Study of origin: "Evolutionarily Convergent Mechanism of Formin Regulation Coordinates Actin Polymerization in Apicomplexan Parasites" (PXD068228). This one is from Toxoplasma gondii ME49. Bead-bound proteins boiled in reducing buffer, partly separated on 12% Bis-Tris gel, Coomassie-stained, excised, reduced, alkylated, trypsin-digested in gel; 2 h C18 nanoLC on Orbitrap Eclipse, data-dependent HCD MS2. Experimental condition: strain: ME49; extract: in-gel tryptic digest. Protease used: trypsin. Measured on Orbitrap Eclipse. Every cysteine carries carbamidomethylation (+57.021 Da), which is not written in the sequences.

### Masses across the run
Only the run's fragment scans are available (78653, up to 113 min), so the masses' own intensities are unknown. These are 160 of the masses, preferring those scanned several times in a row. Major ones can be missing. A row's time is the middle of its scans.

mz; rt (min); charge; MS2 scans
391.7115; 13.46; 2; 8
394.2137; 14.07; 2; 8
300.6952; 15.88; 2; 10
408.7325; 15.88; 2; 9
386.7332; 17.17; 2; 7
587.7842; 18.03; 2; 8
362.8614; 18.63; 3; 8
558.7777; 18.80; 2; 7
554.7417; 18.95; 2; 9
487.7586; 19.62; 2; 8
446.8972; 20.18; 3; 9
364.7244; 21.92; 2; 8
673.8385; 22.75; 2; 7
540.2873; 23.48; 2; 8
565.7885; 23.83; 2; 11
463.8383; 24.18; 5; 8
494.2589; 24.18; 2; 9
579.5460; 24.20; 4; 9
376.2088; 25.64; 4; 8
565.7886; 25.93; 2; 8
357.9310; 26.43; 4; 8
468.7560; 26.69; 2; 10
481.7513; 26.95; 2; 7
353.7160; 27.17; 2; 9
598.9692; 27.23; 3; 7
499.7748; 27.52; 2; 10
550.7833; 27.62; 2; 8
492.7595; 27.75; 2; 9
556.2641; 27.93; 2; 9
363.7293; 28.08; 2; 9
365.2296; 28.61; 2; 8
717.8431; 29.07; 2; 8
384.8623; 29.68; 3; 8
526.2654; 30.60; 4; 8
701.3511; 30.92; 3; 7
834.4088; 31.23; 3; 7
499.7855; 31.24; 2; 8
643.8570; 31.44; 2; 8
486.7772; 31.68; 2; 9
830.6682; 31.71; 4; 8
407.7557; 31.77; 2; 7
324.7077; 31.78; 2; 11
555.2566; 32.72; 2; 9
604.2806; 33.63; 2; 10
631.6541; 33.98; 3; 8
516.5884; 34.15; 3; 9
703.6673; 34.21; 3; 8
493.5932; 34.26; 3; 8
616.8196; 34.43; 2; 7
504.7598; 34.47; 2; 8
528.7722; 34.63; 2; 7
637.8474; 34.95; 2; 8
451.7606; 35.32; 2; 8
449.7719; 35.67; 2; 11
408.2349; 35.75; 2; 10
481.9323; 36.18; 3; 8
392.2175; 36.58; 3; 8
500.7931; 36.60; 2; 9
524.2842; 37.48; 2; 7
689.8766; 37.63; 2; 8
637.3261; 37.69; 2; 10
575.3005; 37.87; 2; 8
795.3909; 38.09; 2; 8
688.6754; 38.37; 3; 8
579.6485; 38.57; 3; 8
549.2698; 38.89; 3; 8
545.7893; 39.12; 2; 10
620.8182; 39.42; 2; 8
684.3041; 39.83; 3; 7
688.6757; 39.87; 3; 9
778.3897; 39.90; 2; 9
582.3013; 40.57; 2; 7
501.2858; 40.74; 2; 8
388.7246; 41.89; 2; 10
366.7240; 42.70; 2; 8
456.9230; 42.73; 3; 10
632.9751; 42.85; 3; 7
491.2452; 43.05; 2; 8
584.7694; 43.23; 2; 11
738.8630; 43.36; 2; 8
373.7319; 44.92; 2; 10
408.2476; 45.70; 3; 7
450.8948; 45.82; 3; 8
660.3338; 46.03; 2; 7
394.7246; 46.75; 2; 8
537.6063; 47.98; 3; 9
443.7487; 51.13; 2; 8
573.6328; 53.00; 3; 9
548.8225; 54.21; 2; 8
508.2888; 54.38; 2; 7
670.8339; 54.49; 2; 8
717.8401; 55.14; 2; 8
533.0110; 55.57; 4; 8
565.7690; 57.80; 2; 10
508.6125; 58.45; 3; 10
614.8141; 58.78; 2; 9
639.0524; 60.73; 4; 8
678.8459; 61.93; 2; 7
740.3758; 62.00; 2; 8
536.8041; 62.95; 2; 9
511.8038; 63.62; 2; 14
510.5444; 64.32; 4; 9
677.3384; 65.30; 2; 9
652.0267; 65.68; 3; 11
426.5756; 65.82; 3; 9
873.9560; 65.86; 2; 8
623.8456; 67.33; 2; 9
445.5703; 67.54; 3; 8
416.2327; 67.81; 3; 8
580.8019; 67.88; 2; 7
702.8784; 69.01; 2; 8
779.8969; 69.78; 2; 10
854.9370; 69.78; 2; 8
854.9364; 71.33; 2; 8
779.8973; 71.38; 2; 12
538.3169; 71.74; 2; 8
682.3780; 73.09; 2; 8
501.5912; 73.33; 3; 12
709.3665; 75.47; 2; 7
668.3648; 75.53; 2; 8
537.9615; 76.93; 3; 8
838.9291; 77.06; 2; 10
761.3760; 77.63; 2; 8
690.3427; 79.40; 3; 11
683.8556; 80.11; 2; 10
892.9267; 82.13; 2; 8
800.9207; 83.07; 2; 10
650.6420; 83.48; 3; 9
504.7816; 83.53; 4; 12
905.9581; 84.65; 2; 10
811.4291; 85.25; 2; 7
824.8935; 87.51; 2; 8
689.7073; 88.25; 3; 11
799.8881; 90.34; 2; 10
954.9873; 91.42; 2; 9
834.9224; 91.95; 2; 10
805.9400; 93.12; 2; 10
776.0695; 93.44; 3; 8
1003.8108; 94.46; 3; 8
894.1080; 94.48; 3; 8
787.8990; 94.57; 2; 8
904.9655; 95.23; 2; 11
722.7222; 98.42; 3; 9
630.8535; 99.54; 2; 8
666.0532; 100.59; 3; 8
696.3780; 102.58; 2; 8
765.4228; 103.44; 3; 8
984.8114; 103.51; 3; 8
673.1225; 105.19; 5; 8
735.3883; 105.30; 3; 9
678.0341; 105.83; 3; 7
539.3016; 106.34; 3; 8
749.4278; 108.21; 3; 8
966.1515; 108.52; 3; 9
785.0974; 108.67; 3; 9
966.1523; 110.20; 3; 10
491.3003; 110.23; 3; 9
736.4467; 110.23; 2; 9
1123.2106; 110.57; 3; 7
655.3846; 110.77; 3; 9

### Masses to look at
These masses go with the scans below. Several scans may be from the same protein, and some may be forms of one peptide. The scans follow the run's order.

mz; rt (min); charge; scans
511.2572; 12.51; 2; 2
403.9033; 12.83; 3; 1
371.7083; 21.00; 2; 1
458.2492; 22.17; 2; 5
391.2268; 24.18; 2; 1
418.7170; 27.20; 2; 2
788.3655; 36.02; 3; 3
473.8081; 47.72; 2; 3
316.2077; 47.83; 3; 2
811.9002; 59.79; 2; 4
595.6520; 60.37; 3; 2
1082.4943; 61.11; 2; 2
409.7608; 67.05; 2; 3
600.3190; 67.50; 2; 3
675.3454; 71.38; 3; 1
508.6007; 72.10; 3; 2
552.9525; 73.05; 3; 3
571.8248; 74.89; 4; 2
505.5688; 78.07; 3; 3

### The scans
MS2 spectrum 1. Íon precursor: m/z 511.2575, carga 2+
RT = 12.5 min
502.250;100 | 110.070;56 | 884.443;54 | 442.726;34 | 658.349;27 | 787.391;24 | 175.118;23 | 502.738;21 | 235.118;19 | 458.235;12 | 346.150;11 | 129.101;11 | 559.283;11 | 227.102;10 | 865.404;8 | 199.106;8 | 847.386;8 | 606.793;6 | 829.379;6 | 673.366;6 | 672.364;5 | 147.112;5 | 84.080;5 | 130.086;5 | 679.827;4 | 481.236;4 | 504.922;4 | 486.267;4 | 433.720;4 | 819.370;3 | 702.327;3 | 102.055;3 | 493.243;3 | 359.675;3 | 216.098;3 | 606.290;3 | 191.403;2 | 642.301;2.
ID: HPEVTPADR
Conf.: 99%
What each peak is: 175.12 -> y1 | 458.24 -> y4 | 559.28 -> y5 | 658.35 -> y6 | 787.39 -> y7 | 884.44 -> y8 | 442.73 -> y8 2+ | 235.12 -> b2 | 847.39 -> b8 | 433.72 -> y8-H2O 2+ | 346.15 -> b3-H2O | 829.38 -> b8-H2O | 502.25 -> parent-H2O 2+ | 502.74 -> parent-NH3 2+ | 199.11 -> int TP | 227.10 -> int PE | 102.06 -> imm. E | 110.07 -> imm. H

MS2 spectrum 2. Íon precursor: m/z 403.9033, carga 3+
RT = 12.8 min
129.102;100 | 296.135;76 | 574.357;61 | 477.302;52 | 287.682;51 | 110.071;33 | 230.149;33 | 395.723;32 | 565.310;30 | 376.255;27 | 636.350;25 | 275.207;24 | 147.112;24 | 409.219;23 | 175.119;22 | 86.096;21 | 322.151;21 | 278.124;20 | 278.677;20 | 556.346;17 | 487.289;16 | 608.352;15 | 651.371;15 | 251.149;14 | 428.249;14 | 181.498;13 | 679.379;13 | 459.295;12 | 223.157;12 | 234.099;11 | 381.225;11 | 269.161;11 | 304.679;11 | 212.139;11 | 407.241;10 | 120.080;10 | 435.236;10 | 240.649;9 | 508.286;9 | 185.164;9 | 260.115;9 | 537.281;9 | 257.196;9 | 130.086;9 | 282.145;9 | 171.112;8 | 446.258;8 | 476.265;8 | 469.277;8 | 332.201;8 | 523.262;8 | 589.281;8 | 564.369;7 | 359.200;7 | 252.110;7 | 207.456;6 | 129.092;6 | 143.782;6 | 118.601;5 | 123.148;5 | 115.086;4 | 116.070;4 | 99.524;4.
ID: GTHIVGAPTTKK
Conf.: 99%
What each peak is: 147.11 -> y1 | 275.21 -> y2 | 376.26 -> y3 | 477.30 -> y4 | 574.36 -> y5 | 287.68 -> y5 2+ | 296.14 -> b3 | 409.22 -> b4 | 508.29 -> b5 | 565.31 -> b6 | 636.35 -> b7 | 129.10 -> y1-H2O | 130.09 -> y1-NH3 | 257.20 -> y2-H2O | 459.30 -> y4-H2O | 230.15 -> y4-H2O 2+ | 556.35 -> y5-H2O | 278.68 -> y5-H2O 2+ | 278.12 -> b3-H2O | 381.23 -> a4 | 608.35 -> a7 | 223.16 -> int HI-CO | 251.15 -> int HI | 407.24 -> int HIVG | 428.25 -> int PTTK | 86.10 -> imm. L/I | 110.07 -> imm. H

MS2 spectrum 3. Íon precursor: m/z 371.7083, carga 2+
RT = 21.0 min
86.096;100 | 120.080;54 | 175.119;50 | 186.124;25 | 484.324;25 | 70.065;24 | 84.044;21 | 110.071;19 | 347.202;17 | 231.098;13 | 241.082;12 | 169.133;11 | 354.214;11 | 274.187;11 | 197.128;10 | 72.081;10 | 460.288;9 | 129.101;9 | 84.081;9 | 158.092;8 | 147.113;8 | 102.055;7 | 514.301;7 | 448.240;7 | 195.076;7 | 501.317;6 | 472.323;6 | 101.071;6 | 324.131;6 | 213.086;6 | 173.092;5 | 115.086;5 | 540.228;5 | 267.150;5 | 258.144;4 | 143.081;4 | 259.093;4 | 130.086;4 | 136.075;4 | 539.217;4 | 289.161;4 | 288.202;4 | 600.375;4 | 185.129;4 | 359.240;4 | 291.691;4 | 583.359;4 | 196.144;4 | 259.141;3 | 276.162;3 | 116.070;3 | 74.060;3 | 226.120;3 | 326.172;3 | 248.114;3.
ID: no reliable match

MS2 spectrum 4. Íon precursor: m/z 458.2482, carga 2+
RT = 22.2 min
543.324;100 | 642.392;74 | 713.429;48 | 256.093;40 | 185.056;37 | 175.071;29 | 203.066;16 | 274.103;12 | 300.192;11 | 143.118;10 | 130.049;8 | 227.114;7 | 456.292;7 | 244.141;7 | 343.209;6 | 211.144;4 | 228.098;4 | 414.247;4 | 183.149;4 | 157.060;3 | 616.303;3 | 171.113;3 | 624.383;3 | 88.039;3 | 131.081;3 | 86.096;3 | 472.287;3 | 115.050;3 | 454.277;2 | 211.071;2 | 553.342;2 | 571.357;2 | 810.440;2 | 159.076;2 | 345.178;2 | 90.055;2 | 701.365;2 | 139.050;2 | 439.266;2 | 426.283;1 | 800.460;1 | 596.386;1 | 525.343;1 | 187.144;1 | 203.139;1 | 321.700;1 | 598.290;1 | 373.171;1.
ID: DSAVSRPLA
Conf.: 99%
What each peak is: 90.06 -> y1 | 203.14 -> y2 | 300.19 -> y3 | 456.29 -> y4 | 543.32 -> y5 | 642.39 -> y6 | 321.70 -> y6 2+ | 713.43 -> y7 | 800.46 -> y8 | 203.07 -> b2 | 274.10 -> b3 | 373.17 -> b4 | 616.30 -> b6 | 439.27 -> y4-NH3 | 624.38 -> y6-H2O | 185.06 -> b2-H2O | 256.09 -> b3-H2O | 598.29 -> b6-H2O | 88.04 -> a1 | 175.07 -> a2 | 345.18 -> a4 | 131.08 -> int SA-CO | 143.12 -> int AV-CO | 159.08 -> int SA | 171.11 -> int AV | 183.15 -> int PL-CO | 211.14 -> int PL | 244.14 -> int SR | 343.21 -> int VSR | 414.25 -> int AVSR | 454.28 -> int SRPL | 86.10 -> imm. L/I

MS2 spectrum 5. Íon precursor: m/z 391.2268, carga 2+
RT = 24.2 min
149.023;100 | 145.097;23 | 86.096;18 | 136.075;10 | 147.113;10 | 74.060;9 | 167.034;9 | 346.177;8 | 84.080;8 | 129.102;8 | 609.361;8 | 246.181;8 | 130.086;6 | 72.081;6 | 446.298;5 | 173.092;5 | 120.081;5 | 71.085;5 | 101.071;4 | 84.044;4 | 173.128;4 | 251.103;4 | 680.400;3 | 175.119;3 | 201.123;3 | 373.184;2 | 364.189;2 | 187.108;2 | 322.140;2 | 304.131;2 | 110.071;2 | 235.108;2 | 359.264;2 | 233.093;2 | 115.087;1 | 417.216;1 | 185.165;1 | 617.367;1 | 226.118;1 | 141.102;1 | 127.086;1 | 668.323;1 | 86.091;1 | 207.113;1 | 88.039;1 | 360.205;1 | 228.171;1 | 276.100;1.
ID: TAYSLVK
Conf.: 99%
What each peak is: 147.11 -> y1 | 246.18 -> y2 | 359.26 -> y3 | 446.30 -> y4 | 609.36 -> y5 | 680.40 -> y6 | 173.09 -> b2 | 129.10 -> y1-H2O | 130.09 -> y1-NH3 | 228.17 -> y2-H2O | 74.06 -> a1 | 145.10 -> a2 | 304.13 -> int AYS-H2O | 322.14 -> int AYS | 346.18 -> int YSL-H2O | 364.19 -> int YSL | 72.08 -> imm. V | 84.08 -> imm. K-NH3 | 86.10 -> imm. L/I | 136.08 -> imm. Y

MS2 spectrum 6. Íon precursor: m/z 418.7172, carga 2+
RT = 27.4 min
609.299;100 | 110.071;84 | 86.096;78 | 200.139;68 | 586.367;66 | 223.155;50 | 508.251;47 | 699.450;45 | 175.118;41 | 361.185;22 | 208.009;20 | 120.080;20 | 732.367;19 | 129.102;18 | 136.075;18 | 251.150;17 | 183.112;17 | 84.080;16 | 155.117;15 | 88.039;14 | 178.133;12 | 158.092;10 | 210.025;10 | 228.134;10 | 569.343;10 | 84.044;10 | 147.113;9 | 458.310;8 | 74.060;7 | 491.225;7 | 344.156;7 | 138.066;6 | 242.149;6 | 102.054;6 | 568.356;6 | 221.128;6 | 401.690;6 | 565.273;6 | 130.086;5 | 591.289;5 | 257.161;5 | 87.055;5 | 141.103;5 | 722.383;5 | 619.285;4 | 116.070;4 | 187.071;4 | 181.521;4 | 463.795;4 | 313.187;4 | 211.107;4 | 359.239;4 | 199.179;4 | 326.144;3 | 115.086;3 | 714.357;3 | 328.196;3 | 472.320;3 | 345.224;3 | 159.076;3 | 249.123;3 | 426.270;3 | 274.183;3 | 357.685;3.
ID: NLTFGER
Conf.: 99%
What each peak is: 175.12 -> y1 | 361.19 -> y3 | 508.25 -> y4 | 609.30 -> y5 | 722.38 -> y6 | 228.13 -> b2 | 158.09 -> y1-NH3 | 344.16 -> y3-NH3 | 491.23 -> y4-NH3 | 591.29 -> y5-H2O | 211.11 -> b2-NH3 | 87.06 -> a1 | 200.14 -> a2 | 159.08 -> int GE-CO | 187.07 -> int GE | 221.13 -> int TF-CO | 249.12 -> int TF | 74.06 -> imm. T | 84.04 -> imm. E-H2O | 86.10 -> imm. L/I | 102.05 -> imm. E | 120.08 -> imm. F

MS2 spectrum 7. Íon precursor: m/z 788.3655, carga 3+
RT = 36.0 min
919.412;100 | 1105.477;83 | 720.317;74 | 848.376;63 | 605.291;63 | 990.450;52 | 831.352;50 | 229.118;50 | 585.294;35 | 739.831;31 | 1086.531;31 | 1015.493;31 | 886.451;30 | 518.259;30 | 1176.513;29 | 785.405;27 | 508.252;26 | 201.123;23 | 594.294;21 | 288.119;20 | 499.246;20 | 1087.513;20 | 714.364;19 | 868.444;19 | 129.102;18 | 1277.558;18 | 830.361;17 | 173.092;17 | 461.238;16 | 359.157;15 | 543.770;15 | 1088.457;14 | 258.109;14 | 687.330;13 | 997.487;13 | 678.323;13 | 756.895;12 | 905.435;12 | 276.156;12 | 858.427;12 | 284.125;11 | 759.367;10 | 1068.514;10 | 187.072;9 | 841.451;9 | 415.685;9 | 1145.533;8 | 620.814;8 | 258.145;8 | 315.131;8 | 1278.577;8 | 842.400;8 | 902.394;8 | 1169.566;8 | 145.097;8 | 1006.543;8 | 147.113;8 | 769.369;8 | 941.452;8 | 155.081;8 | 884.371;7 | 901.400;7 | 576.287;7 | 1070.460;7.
ID: VEVKEEATEATADAAQDSGGQEK
Conf.: 99%
What each peak is: 147.11 -> y1 | 276.16 -> y2 | 461.24 -> y4 | 518.26 -> y5 | 605.29 -> y6 | 720.32 -> y7 | 848.38 -> y8 | 919.41 -> y9 | 990.45 -> y10 | 1105.48 -> y11 | 1176.51 -> y12 | 1277.56 -> y13 | 229.12 -> b2 | 714.36 -> b6 | 785.41 -> b7 | 886.45 -> b8 | 1015.49 -> b9 | 508.25 -> b9 2+ | 1086.53 -> b10 | 543.77 -> b10 2+ | 594.29 -> b11 2+ | 687.33 -> b13 2+ | 129.10 -> y1-H2O | 258.15 -> y2-H2O | 830.36 -> y8-H2O | 831.35 -> y8-NH3 | 415.69 -> y8-H2O 2+ | 901.40 -> y9-H2O | 902.39 -> y9-NH3 | 1088.46 -> y11-NH3 | 868.44 -> b8-H2O | 997.49 -> b9-H2O | 499.25 -> b9-H2O 2+ | 1068.51 -> b10-H2O | 1169.57 -> b11-H2O | 585.29 -> b11-H2O 2+ | 678.32 -> b13-H2O 2+ | 201.12 -> a2 | 145.10 -> int AT-CO | 155.08 -> int AT-H2O | 173.09 -> int AT | 187.07 -> int AD | 258.11 -> int QE | 288.12 -> int TAD | 315.13 -> int AQD | 359.16 -> int ATAD

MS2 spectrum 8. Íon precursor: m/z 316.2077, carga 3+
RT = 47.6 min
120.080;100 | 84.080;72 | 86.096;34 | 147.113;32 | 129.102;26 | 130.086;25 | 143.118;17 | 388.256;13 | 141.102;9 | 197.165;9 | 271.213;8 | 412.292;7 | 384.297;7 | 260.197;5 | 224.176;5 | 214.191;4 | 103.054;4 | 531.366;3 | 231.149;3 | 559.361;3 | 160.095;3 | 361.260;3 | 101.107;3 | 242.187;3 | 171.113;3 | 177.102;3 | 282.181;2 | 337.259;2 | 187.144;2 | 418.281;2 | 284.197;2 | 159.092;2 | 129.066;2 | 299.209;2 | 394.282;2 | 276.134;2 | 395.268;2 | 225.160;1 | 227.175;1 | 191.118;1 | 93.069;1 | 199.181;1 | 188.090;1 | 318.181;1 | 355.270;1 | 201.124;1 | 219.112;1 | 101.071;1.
ID: KILGFAGIK
Conf.: 99%
What each peak is: 147.11 -> y1 | 260.20 -> y2 | 388.26 -> y4 | 242.19 -> b2 | 355.27 -> b3 | 412.29 -> b4 | 559.36 -> b5 | 129.10 -> y1-H2O | 130.09 -> y1-NH3 | 299.21 -> y3-H2O | 224.18 -> b2-H2O | 225.16 -> b2-NH3 | 337.26 -> b3-H2O | 394.28 -> b4-H2O | 395.27 -> b4-NH3 | 101.11 -> a1 | 214.19 -> a2 | 384.30 -> a4 | 531.37 -> a5 | 101.07 -> int AG-CO | 129.07 -> int AG | 143.12 -> int LG-CO | 171.11 -> int LG | 191.12 -> int FA-CO | 199.18 -> int IL-CO | 219.11 -> int FA | 227.18 -> int IL | 276.13 -> int GFA | 284.20 -> int ILG | 318.18 -> int LGF | 84.08 -> imm. K-NH3 | 86.10 -> imm. L/I | 120.08 -> imm. F

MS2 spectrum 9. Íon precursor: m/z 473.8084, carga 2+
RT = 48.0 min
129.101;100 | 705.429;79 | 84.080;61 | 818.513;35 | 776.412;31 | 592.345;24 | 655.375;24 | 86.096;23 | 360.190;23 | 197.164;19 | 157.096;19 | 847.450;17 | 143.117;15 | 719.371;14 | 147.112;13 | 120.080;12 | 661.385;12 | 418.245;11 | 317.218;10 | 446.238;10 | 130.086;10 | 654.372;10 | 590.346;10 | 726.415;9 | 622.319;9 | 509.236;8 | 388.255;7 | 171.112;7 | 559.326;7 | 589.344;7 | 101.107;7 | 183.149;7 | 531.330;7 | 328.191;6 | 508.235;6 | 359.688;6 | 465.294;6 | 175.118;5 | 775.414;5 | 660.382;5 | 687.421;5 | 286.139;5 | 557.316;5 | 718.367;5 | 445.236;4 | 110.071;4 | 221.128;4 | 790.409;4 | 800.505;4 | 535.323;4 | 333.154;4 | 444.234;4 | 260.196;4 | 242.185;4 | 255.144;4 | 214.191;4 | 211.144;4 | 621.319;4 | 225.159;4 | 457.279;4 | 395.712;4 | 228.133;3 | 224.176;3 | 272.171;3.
Same neutral mass as scan 8, at another charge and at about the same time. Recurring here: that scan's b2, y1, y2 and y4.
ID: KILGFAGIK
Conf.: 99%
What each peak is: 147.11 -> y1 | 260.20 -> y2 | 317.22 -> y3 | 388.26 -> y4 | 535.32 -> y5 | 592.35 -> y6 | 705.43 -> y7 | 818.51 -> y8 | 242.19 -> b2 | 687.42 -> b7 | 800.51 -> b8 | 129.10 -> y1-H2O | 130.09 -> y1-NH3 | 224.18 -> b2-H2O | 225.16 -> b2-NH3 | 101.11 -> a1 | 214.19 -> a2 | 465.29 -> parent-NH3 2+ | 333.15 -> int GFAG | 84.08 -> imm. K-NH3 | 86.10 -> imm. L/I | 120.08 -> imm. F
Probable second peptide in the scan: VADAGLFPR (2+), giving 171.11 -> b2 | 175.12 -> y1 | 272.17 -> y2 | 286.14 -> b3 | 589.34 -> y5 | 660.38 -> y6 | 775.41 -> y7

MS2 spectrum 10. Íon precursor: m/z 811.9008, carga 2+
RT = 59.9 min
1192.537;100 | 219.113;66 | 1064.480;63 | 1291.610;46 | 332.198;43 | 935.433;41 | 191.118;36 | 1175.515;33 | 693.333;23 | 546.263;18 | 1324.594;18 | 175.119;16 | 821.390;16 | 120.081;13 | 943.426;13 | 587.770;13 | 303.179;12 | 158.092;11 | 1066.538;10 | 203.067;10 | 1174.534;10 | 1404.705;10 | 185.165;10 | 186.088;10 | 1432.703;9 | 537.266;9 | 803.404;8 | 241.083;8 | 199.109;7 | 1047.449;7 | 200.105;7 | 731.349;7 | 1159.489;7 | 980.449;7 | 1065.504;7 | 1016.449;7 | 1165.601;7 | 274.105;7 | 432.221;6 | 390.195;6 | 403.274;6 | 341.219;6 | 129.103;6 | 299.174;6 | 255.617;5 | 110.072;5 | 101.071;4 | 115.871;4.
ID: AFLVQENQFNEQR
Conf.: 99%
What each peak is: 175.12 -> y1 | 303.18 -> y2 | 432.22 -> y3 | 546.26 -> y4 | 693.33 -> y5 | 821.39 -> y6 | 935.43 -> y7 | 1064.48 -> y8 | 1192.54 -> y9 | 1291.61 -> y10 | 219.11 -> b2 | 332.20 -> b3 | 158.09 -> y1-NH3 | 1047.45 -> y8-NH3 | 1175.52 -> y9-NH3 | 587.77 -> y9-H2O 2+ | 191.12 -> a2 | 341.22 -> int LVQ | 101.07 -> imm. Q | 120.08 -> imm. F

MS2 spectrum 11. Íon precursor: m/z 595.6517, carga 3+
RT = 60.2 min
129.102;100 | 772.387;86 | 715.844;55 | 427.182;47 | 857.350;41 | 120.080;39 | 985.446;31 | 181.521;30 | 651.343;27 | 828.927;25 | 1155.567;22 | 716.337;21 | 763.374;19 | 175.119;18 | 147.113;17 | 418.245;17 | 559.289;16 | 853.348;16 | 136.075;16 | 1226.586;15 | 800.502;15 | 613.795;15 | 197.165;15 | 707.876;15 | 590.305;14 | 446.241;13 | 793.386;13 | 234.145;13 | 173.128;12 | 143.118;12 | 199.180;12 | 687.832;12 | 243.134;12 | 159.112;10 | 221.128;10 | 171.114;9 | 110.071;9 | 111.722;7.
Against scan 9, the neutral mass is about 838.33 Da heavier. The peaks in common include that scan's b8 and y1. Moved by the same mass: that scan's y3 to 1155.57 (y10 here), y4 to 1226.59 (y11 here).
ID: KILGFAGIKDCFSNSK
Conf.: 99%
What each peak is: 147.11 -> y1 | 234.15 -> y2 | 857.35 -> y7 | 985.45 -> y8 | 1155.57 -> y10 | 1226.59 -> y11 | 613.80 -> y11 2+ | 715.84 -> y13 2+ | 772.39 -> y14 2+ | 828.93 -> y15 2+ | 800.50 -> b8 | 129.10 -> y1-H2O | 763.37 -> y14-H2O 2+ | 143.12 -> int LG-CO | 171.11 -> int LG | 120.08 -> imm. F

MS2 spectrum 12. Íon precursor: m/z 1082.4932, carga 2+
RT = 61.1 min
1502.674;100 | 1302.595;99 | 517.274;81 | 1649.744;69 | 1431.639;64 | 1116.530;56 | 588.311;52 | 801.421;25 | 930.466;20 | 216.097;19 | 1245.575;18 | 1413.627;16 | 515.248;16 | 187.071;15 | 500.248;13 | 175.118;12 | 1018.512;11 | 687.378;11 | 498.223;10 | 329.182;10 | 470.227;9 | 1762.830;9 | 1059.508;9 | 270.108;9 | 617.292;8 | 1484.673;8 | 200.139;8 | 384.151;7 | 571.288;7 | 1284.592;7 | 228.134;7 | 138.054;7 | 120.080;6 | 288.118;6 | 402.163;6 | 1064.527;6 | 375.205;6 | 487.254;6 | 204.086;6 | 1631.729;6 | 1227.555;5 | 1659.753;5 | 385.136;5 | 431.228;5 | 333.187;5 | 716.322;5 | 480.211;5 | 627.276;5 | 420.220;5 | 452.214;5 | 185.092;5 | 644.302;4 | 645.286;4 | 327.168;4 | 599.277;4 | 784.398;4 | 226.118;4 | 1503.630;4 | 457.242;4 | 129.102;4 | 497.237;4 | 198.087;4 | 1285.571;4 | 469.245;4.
ID: GETNLFAEGEGEENVAPSGTR
Conf.: 99%
What each peak is: 175.12 -> y1 | 333.19 -> y3 | 420.22 -> y4 | 517.27 -> y5 | 588.31 -> y6 | 687.38 -> y7 | 801.42 -> y8 | 930.47 -> y9 | 1059.51 -> y10 | 1116.53 -> y11 | 1245.58 -> y12 | 1302.60 -> y13 | 1431.64 -> y14 | 716.32 -> y14 2+ | 1502.67 -> y15 | 1649.74 -> y16 | 1762.83 -> y17 | 187.07 -> b2 | 288.12 -> b3 | 402.16 -> b4 | 515.25 -> b5 | 500.25 -> y5-NH3 | 571.29 -> y6-NH3 | 784.40 -> y8-NH3 | 1227.56 -> y12-H2O | 1284.59 -> y13-H2O | 1285.57 -> y13-NH3 | 1413.63 -> y14-H2O | 1484.67 -> y15-H2O | 1631.73 -> y16-H2O | 270.11 -> b3-H2O | 384.15 -> b4-H2O | 385.14 -> b4-NH3 | 497.24 -> b5-H2O | 498.22 -> b5-NH3 | 644.30 -> b6-H2O | 645.29 -> b6-NH3 | 487.25 -> a5 | 185.09 -> int PS | 198.09 -> int TN-H2O | 200.14 -> int NL-CO | 216.10 -> int TN | 228.13 -> int NL | 329.18 -> int TNL | 375.21 -> int NLF | 120.08 -> imm. F

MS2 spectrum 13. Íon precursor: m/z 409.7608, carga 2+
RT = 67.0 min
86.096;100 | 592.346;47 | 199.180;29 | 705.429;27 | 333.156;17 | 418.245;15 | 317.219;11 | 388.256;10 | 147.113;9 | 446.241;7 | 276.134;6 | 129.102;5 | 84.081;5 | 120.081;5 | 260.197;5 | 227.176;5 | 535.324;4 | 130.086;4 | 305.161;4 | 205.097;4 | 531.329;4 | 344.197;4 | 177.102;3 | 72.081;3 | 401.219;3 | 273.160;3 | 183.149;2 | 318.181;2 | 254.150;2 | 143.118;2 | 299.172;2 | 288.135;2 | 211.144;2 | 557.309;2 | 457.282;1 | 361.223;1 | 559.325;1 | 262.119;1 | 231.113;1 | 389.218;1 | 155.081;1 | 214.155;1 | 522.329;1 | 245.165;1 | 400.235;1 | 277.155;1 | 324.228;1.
Compared with scan 8, this peptide measures about 128.09 Da lighter. Shared peaks include that scan's y1, y2 and y4. Moved by the same mass: that scan's b3 to 227.18 (b2 here).
ID: ILGFAGIK
Conf.: 99%
What each peak is: 147.11 -> y1 | 260.20 -> y2 | 317.22 -> y3 | 388.26 -> y4 | 535.32 -> y5 | 592.35 -> y6 | 705.43 -> y7 | 227.18 -> b2 | 559.33 -> b6 | 129.10 -> y1-H2O | 130.09 -> y1-NH3 | 199.18 -> a2 | 531.33 -> a6 | 177.10 -> int GF-CO | 205.10 -> int GF | 276.13 -> int GFA | 318.18 -> int LGF | 333.16 -> int GFAG | 389.22 -> int LGFA | 84.08 -> imm. K-NH3 | 86.10 -> imm. L/I | 120.08 -> imm. F

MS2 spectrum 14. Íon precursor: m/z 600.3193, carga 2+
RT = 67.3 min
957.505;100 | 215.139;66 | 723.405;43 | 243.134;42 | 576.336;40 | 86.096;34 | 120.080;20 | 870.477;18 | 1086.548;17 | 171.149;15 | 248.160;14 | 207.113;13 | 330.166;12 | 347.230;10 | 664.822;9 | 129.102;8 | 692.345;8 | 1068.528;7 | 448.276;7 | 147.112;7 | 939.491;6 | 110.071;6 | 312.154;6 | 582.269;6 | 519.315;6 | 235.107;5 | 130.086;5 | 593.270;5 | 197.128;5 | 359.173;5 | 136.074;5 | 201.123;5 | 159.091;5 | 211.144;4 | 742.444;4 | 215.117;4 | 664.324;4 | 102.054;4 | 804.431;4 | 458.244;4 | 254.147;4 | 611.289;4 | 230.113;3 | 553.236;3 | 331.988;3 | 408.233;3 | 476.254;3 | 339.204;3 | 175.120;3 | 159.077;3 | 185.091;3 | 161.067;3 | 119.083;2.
ID: LESFFGATVTK
Conf.: 99%
What each peak is: 147.11 -> y1 | 248.16 -> y2 | 347.23 -> y3 | 448.28 -> y4 | 519.32 -> y5 | 576.34 -> y6 | 723.41 -> y7 | 870.48 -> y8 | 957.51 -> y9 | 1086.55 -> y10 | 243.13 -> b2 | 330.17 -> b3 | 129.10 -> y1-H2O | 130.09 -> y1-NH3 | 939.49 -> y9-H2O | 1068.53 -> y10-H2O | 312.15 -> b3-H2O | 215.14 -> a2 | 201.12 -> int TV | 207.11 -> int SF-CO | 230.11 -> int GAT | 235.11 -> int SF | 86.10 -> imm. L/I | 102.05 -> imm. E | 120.08 -> imm. F

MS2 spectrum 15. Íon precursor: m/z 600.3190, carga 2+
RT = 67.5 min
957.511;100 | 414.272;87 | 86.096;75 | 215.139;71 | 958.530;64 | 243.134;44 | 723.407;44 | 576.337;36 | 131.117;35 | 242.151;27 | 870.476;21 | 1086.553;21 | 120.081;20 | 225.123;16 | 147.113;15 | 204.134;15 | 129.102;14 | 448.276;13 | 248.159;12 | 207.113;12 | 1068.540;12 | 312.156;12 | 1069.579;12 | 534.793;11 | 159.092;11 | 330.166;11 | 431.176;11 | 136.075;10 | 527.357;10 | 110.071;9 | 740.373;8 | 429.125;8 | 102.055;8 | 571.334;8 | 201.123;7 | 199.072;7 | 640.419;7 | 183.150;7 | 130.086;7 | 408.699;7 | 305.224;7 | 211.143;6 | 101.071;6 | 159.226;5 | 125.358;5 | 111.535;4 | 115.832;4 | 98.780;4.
The same precursor as scan 14 and at about the same time. The peaks in common include that scan's y1, y2, y4, y6, y7, y8, y9 and y10.
ID: LESFFGATVTK
Conf.: 99%
What each peak is: 147.11 -> y1 | 248.16 -> y2 | 448.28 -> y4 | 576.34 -> y6 | 723.41 -> y7 | 870.48 -> y8 | 957.51 -> y9 | 1086.55 -> y10 | 243.13 -> b2 | 330.17 -> b3 | 129.10 -> y1-H2O | 130.09 -> y1-NH3 | 1068.54 -> y10-H2O | 225.12 -> b2-H2O | 312.16 -> b3-H2O | 215.14 -> a2 | 201.12 -> int TV | 86.10 -> imm. L/I | 102.06 -> imm. E | 120.08 -> imm. F

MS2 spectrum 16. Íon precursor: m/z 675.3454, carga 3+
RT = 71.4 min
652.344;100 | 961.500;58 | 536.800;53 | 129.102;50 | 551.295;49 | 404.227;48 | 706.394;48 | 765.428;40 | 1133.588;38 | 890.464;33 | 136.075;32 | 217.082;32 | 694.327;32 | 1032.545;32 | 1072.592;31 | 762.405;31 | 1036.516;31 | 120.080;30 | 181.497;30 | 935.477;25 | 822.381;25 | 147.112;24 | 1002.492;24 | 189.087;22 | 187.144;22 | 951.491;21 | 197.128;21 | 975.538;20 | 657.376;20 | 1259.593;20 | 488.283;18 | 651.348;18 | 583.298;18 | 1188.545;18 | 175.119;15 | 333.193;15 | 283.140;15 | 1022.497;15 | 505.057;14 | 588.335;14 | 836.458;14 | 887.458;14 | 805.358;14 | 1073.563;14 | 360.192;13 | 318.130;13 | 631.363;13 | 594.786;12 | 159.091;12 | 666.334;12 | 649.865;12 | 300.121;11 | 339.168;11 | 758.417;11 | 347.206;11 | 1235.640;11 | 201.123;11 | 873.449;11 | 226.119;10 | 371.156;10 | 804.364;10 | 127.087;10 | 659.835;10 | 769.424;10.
ID: KVWATATEDADALTFGATR
Conf.: 90%
What each peak is: 175.12 -> y1 | 347.21 -> y3 | 404.23 -> y4 | 551.30 -> y5 | 652.34 -> y6 | 765.43 -> y7 | 836.46 -> y8 | 951.49 -> y9 | 657.38 -> b6 | 758.42 -> b7 | 887.46 -> b8 | 1002.49 -> b9 | 1188.55 -> b11 | 594.79 -> b11 2+ | 1259.59 -> b12 | 120.08 -> imm. F | 159.09 -> imm. W
Probable second peptide in the scan: SETAAQMLEEIK (2+), giving 147.11 -> y1 | 217.08 -> b2 | 318.13 -> b3 | 762.41 -> y6 | 890.46 -> y7 | 961.50 -> y8 | 1032.55 -> y9 | 1133.59 -> y10

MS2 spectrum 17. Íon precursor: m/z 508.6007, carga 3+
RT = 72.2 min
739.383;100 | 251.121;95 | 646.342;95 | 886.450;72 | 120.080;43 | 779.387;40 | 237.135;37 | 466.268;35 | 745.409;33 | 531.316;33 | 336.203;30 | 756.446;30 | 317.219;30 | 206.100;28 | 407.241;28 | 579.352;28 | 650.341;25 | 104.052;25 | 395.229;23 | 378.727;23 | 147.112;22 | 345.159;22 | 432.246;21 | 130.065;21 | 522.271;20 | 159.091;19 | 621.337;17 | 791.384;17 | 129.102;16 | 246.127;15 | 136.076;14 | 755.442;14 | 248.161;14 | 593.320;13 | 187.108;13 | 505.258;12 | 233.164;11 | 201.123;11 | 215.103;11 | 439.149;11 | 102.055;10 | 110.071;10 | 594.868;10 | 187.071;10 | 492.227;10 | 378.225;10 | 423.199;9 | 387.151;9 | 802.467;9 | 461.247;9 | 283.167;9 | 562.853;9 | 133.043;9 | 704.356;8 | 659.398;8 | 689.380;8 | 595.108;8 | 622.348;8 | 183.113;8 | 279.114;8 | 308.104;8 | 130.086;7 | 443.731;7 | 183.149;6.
ID: VHVAWGEVDVDGLK
Conf.: 99%
What each peak is: 147.11 -> y1 | 317.22 -> y3 | 432.25 -> y4 | 531.32 -> y5 | 646.34 -> y6 | 745.41 -> y7 | 237.14 -> b2 | 336.20 -> b3 | 407.24 -> b4 | 593.32 -> b5 | 650.34 -> b6 | 779.39 -> b7 | 129.10 -> y1-H2O | 130.09 -> y1-NH3 | 704.36 -> y13-NH3 2+ | 622.35 -> a6 | 387.15 -> int DVDG | 102.06 -> imm. E | 110.07 -> imm. H | 159.09 -> imm. W
Probable second peptide in the scan: MFCIAFTK (2+), giving 248.16 -> y2 | 279.11 -> b2 | 395.23 -> y3 | 439.15 -> b3 | 466.27 -> y4 | 579.35 -> y5 | 739.38 -> y6 | 886.45 -> y7

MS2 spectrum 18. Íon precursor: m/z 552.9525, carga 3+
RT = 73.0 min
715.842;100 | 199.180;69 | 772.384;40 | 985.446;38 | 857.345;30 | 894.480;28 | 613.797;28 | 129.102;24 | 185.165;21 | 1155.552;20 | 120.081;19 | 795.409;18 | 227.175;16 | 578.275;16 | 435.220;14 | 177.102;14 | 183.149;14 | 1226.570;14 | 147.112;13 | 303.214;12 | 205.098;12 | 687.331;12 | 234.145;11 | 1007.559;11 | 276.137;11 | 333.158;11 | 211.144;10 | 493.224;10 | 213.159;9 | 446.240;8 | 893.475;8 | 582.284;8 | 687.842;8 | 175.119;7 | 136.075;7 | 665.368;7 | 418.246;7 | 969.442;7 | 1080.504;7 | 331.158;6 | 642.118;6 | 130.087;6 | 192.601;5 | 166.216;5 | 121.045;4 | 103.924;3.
Against scan 11, this peptide measures about 128.10 Da lighter. The peaks in common include scan 11's y2, y7, y8, y10, y11, y11 2+, y13 2+ and y14 2+.
ID: ILGFAGIKDCFSNSK
Conf.: 99%
What each peak is: 147.11 -> y1 | 234.15 -> y2 | 435.22 -> y4 | 582.28 -> y5 | 857.35 -> y7 | 985.45 -> y8 | 493.22 -> y8 2+ | 1155.55 -> y10 | 578.28 -> y10 2+ | 1226.57 -> y11 | 613.80 -> y11 2+ | 687.33 -> y12 2+ | 715.84 -> y13 2+ | 772.38 -> y14 2+ | 227.18 -> b2 | 129.10 -> y1-H2O | 130.09 -> y1-NH3 | 331.16 -> y3-NH3 | 1080.50 -> y9-H2O | 199.18 -> a2 | 177.10 -> int GF-CO | 205.10 -> int GF | 276.14 -> int GFA | 333.16 -> int GFAG | 120.08 -> imm. F

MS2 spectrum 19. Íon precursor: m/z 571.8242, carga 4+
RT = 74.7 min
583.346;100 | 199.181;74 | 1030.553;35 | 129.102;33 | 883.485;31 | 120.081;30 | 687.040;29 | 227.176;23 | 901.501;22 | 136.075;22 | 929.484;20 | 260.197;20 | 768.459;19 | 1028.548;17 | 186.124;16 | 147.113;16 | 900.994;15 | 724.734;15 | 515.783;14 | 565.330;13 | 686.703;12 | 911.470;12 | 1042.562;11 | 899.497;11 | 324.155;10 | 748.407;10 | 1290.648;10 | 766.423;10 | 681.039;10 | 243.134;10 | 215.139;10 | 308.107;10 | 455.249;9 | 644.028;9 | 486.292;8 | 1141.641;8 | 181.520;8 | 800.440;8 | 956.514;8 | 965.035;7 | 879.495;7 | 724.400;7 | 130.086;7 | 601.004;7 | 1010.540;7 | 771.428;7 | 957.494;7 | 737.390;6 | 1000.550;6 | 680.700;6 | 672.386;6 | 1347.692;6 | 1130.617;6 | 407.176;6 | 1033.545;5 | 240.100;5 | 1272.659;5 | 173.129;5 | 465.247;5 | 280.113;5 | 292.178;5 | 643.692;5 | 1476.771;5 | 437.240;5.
ID: LLEQGVRPVYVFDGKPPELK
Conf.: 99%
What each peak is: 147.11 -> y1 | 260.20 -> y2 | 486.29 -> y4 | 583.35 -> y5 | 292.18 -> y5 2+ | 768.46 -> y7 | 883.49 -> y8 | 1030.55 -> y9 | 515.78 -> y9 2+ | 900.99 -> y16 2+ | 601.00 -> y16 3+ | 965.04 -> y17 2+ | 643.69 -> y17 3+ | 686.70 -> y18 3+ | 724.40 -> y19 3+ | 227.18 -> b2 | 129.10 -> y1-H2O | 130.09 -> y1-NH3 | 565.33 -> y5-H2O | 956.51 -> y17-NH3 2+ | 199.18 -> a2 | 186.12 -> int GK | 215.14 -> int LE-CO | 243.13 -> int LE | 324.16 -> int PPE | 437.24 -> int PPEL | 120.08 -> imm. F | 136.08 -> imm. Y | 644.03 -> y17 3+ isotope | 687.04 -> y18 3+ isotope | 724.73 -> y19 3+ isotope | 901.50 -> y16 2+ isotope

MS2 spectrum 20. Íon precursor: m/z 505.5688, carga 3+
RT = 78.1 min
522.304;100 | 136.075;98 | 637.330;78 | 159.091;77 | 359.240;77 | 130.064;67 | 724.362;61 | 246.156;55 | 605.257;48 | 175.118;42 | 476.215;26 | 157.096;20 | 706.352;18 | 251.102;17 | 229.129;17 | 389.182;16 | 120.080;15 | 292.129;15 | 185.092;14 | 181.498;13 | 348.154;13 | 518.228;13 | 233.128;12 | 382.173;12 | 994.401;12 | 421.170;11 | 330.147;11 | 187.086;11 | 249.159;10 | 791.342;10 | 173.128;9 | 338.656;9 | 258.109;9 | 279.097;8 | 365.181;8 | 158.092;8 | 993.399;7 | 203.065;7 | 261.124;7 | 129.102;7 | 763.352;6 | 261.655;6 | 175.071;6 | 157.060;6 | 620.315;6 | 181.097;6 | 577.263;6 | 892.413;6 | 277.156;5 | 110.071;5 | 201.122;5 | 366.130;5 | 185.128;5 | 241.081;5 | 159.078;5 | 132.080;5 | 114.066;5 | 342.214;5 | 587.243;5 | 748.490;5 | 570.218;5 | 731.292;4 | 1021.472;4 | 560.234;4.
ID: SPYQEWSDYLAR
Conf.: 99%
What each peak is: 175.12 -> y1 | 246.16 -> y2 | 359.24 -> y3 | 522.30 -> y4 | 261.66 -> y4 2+ | 637.33 -> y5 | 724.36 -> y6 | 185.09 -> b2 | 348.15 -> b3 | 476.22 -> b4 | 605.26 -> b5 | 791.34 -> b6 | 993.40 -> b8 | 158.09 -> y1-NH3 | 229.13 -> y2-NH3 | 342.21 -> y3-NH3 | 706.35 -> y6-H2O | 1021.47 -> y8-H2O | 330.15 -> b3-H2O | 587.24 -> b5-H2O | 157.10 -> a2 | 577.26 -> a5 | 175.07 -> int SD-CO | 185.13 -> int LA | 203.07 -> int SD | 233.13 -> int PY-CO | 249.16 -> int YL-CO | 251.10 -> int DY-CO | 258.11 -> int QE | 261.12 -> int PY | 277.16 -> int YL | 279.10 -> int DY | 292.13 -> int YQ | 366.13 -> int SDY | 389.18 -> int PYQ | 421.17 -> int YQE | 518.23 -> int PYQE | 136.08 -> imm. Y | 159.09 -> imm. W

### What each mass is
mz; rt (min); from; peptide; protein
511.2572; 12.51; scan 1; HPEVTPADR; Flap endonuclease 1 (A0A125YP07)
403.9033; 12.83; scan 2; GTHIVGAPTTKK; RPS2
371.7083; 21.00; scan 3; no label; -
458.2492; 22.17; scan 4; DSAVSRPLA; RPS2
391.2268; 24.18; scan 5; TAYSLVK; Flap endonuclease 1 (A0A125YP07)
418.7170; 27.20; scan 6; NLTFGER; Flap endonuclease 1 (A0A125YP07)
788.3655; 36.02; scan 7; VEVKEEATEATADAAQDSGGQEK; Flap endonuclease 1 (A0A125YP07)
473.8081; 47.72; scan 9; KILGFAGIK; RPS2
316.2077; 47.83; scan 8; KILGFAGIK; RPS2
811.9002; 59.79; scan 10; AFLVQENQFNEQR; Flap endonuclease 1 (A0A125YP07)
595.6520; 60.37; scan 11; KILGFAGIKDCFSNSK; RPS2
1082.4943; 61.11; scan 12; GETNLFAEGEGEENVAPSGTR; Flap endonuclease 1 (A0A125YP07)
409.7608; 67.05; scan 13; ILGFAGIK; RPS2
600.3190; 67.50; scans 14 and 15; LESFFGATVTK; Flap endonuclease 1 (A0A125YP07)
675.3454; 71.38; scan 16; KVWATATEDADALTFGATR; Flap endonuclease 1 (A0A125YP07)
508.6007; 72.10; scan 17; VHVAWGEVDVDGLK; Flap endonuclease 1 (A0A125YP07)
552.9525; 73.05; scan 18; ILGFAGIKDCFSNSK; RPS2
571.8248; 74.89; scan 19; LLEQGVRPVYVFDGKPPELK; Flap endonuclease 1 (A0A125YP07)
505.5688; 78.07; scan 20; SPYQEWSDYLAR; RPS2

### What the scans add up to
- Scans 1, 5, 6, 7, 10, 12, 14, 15, 16, 17 and 19: 10 peptides of Flap endonuclease 1 (TGME49_251620, A0A125YP07). These scans cover residues 76-95, 173-191, 195-201, 255-261, 293-328, 348-358, 476-498 and 530-550 of its 552 residues.
- Scans 2, 4, 8, 9, 11, 13, 18 and 20: 7 peptides of Small ribosomal subunit protein uS5 (RPS2, A0A125YUG3). These scans cover residues 183-209, 246-257 and 261-269 of its 269 residues.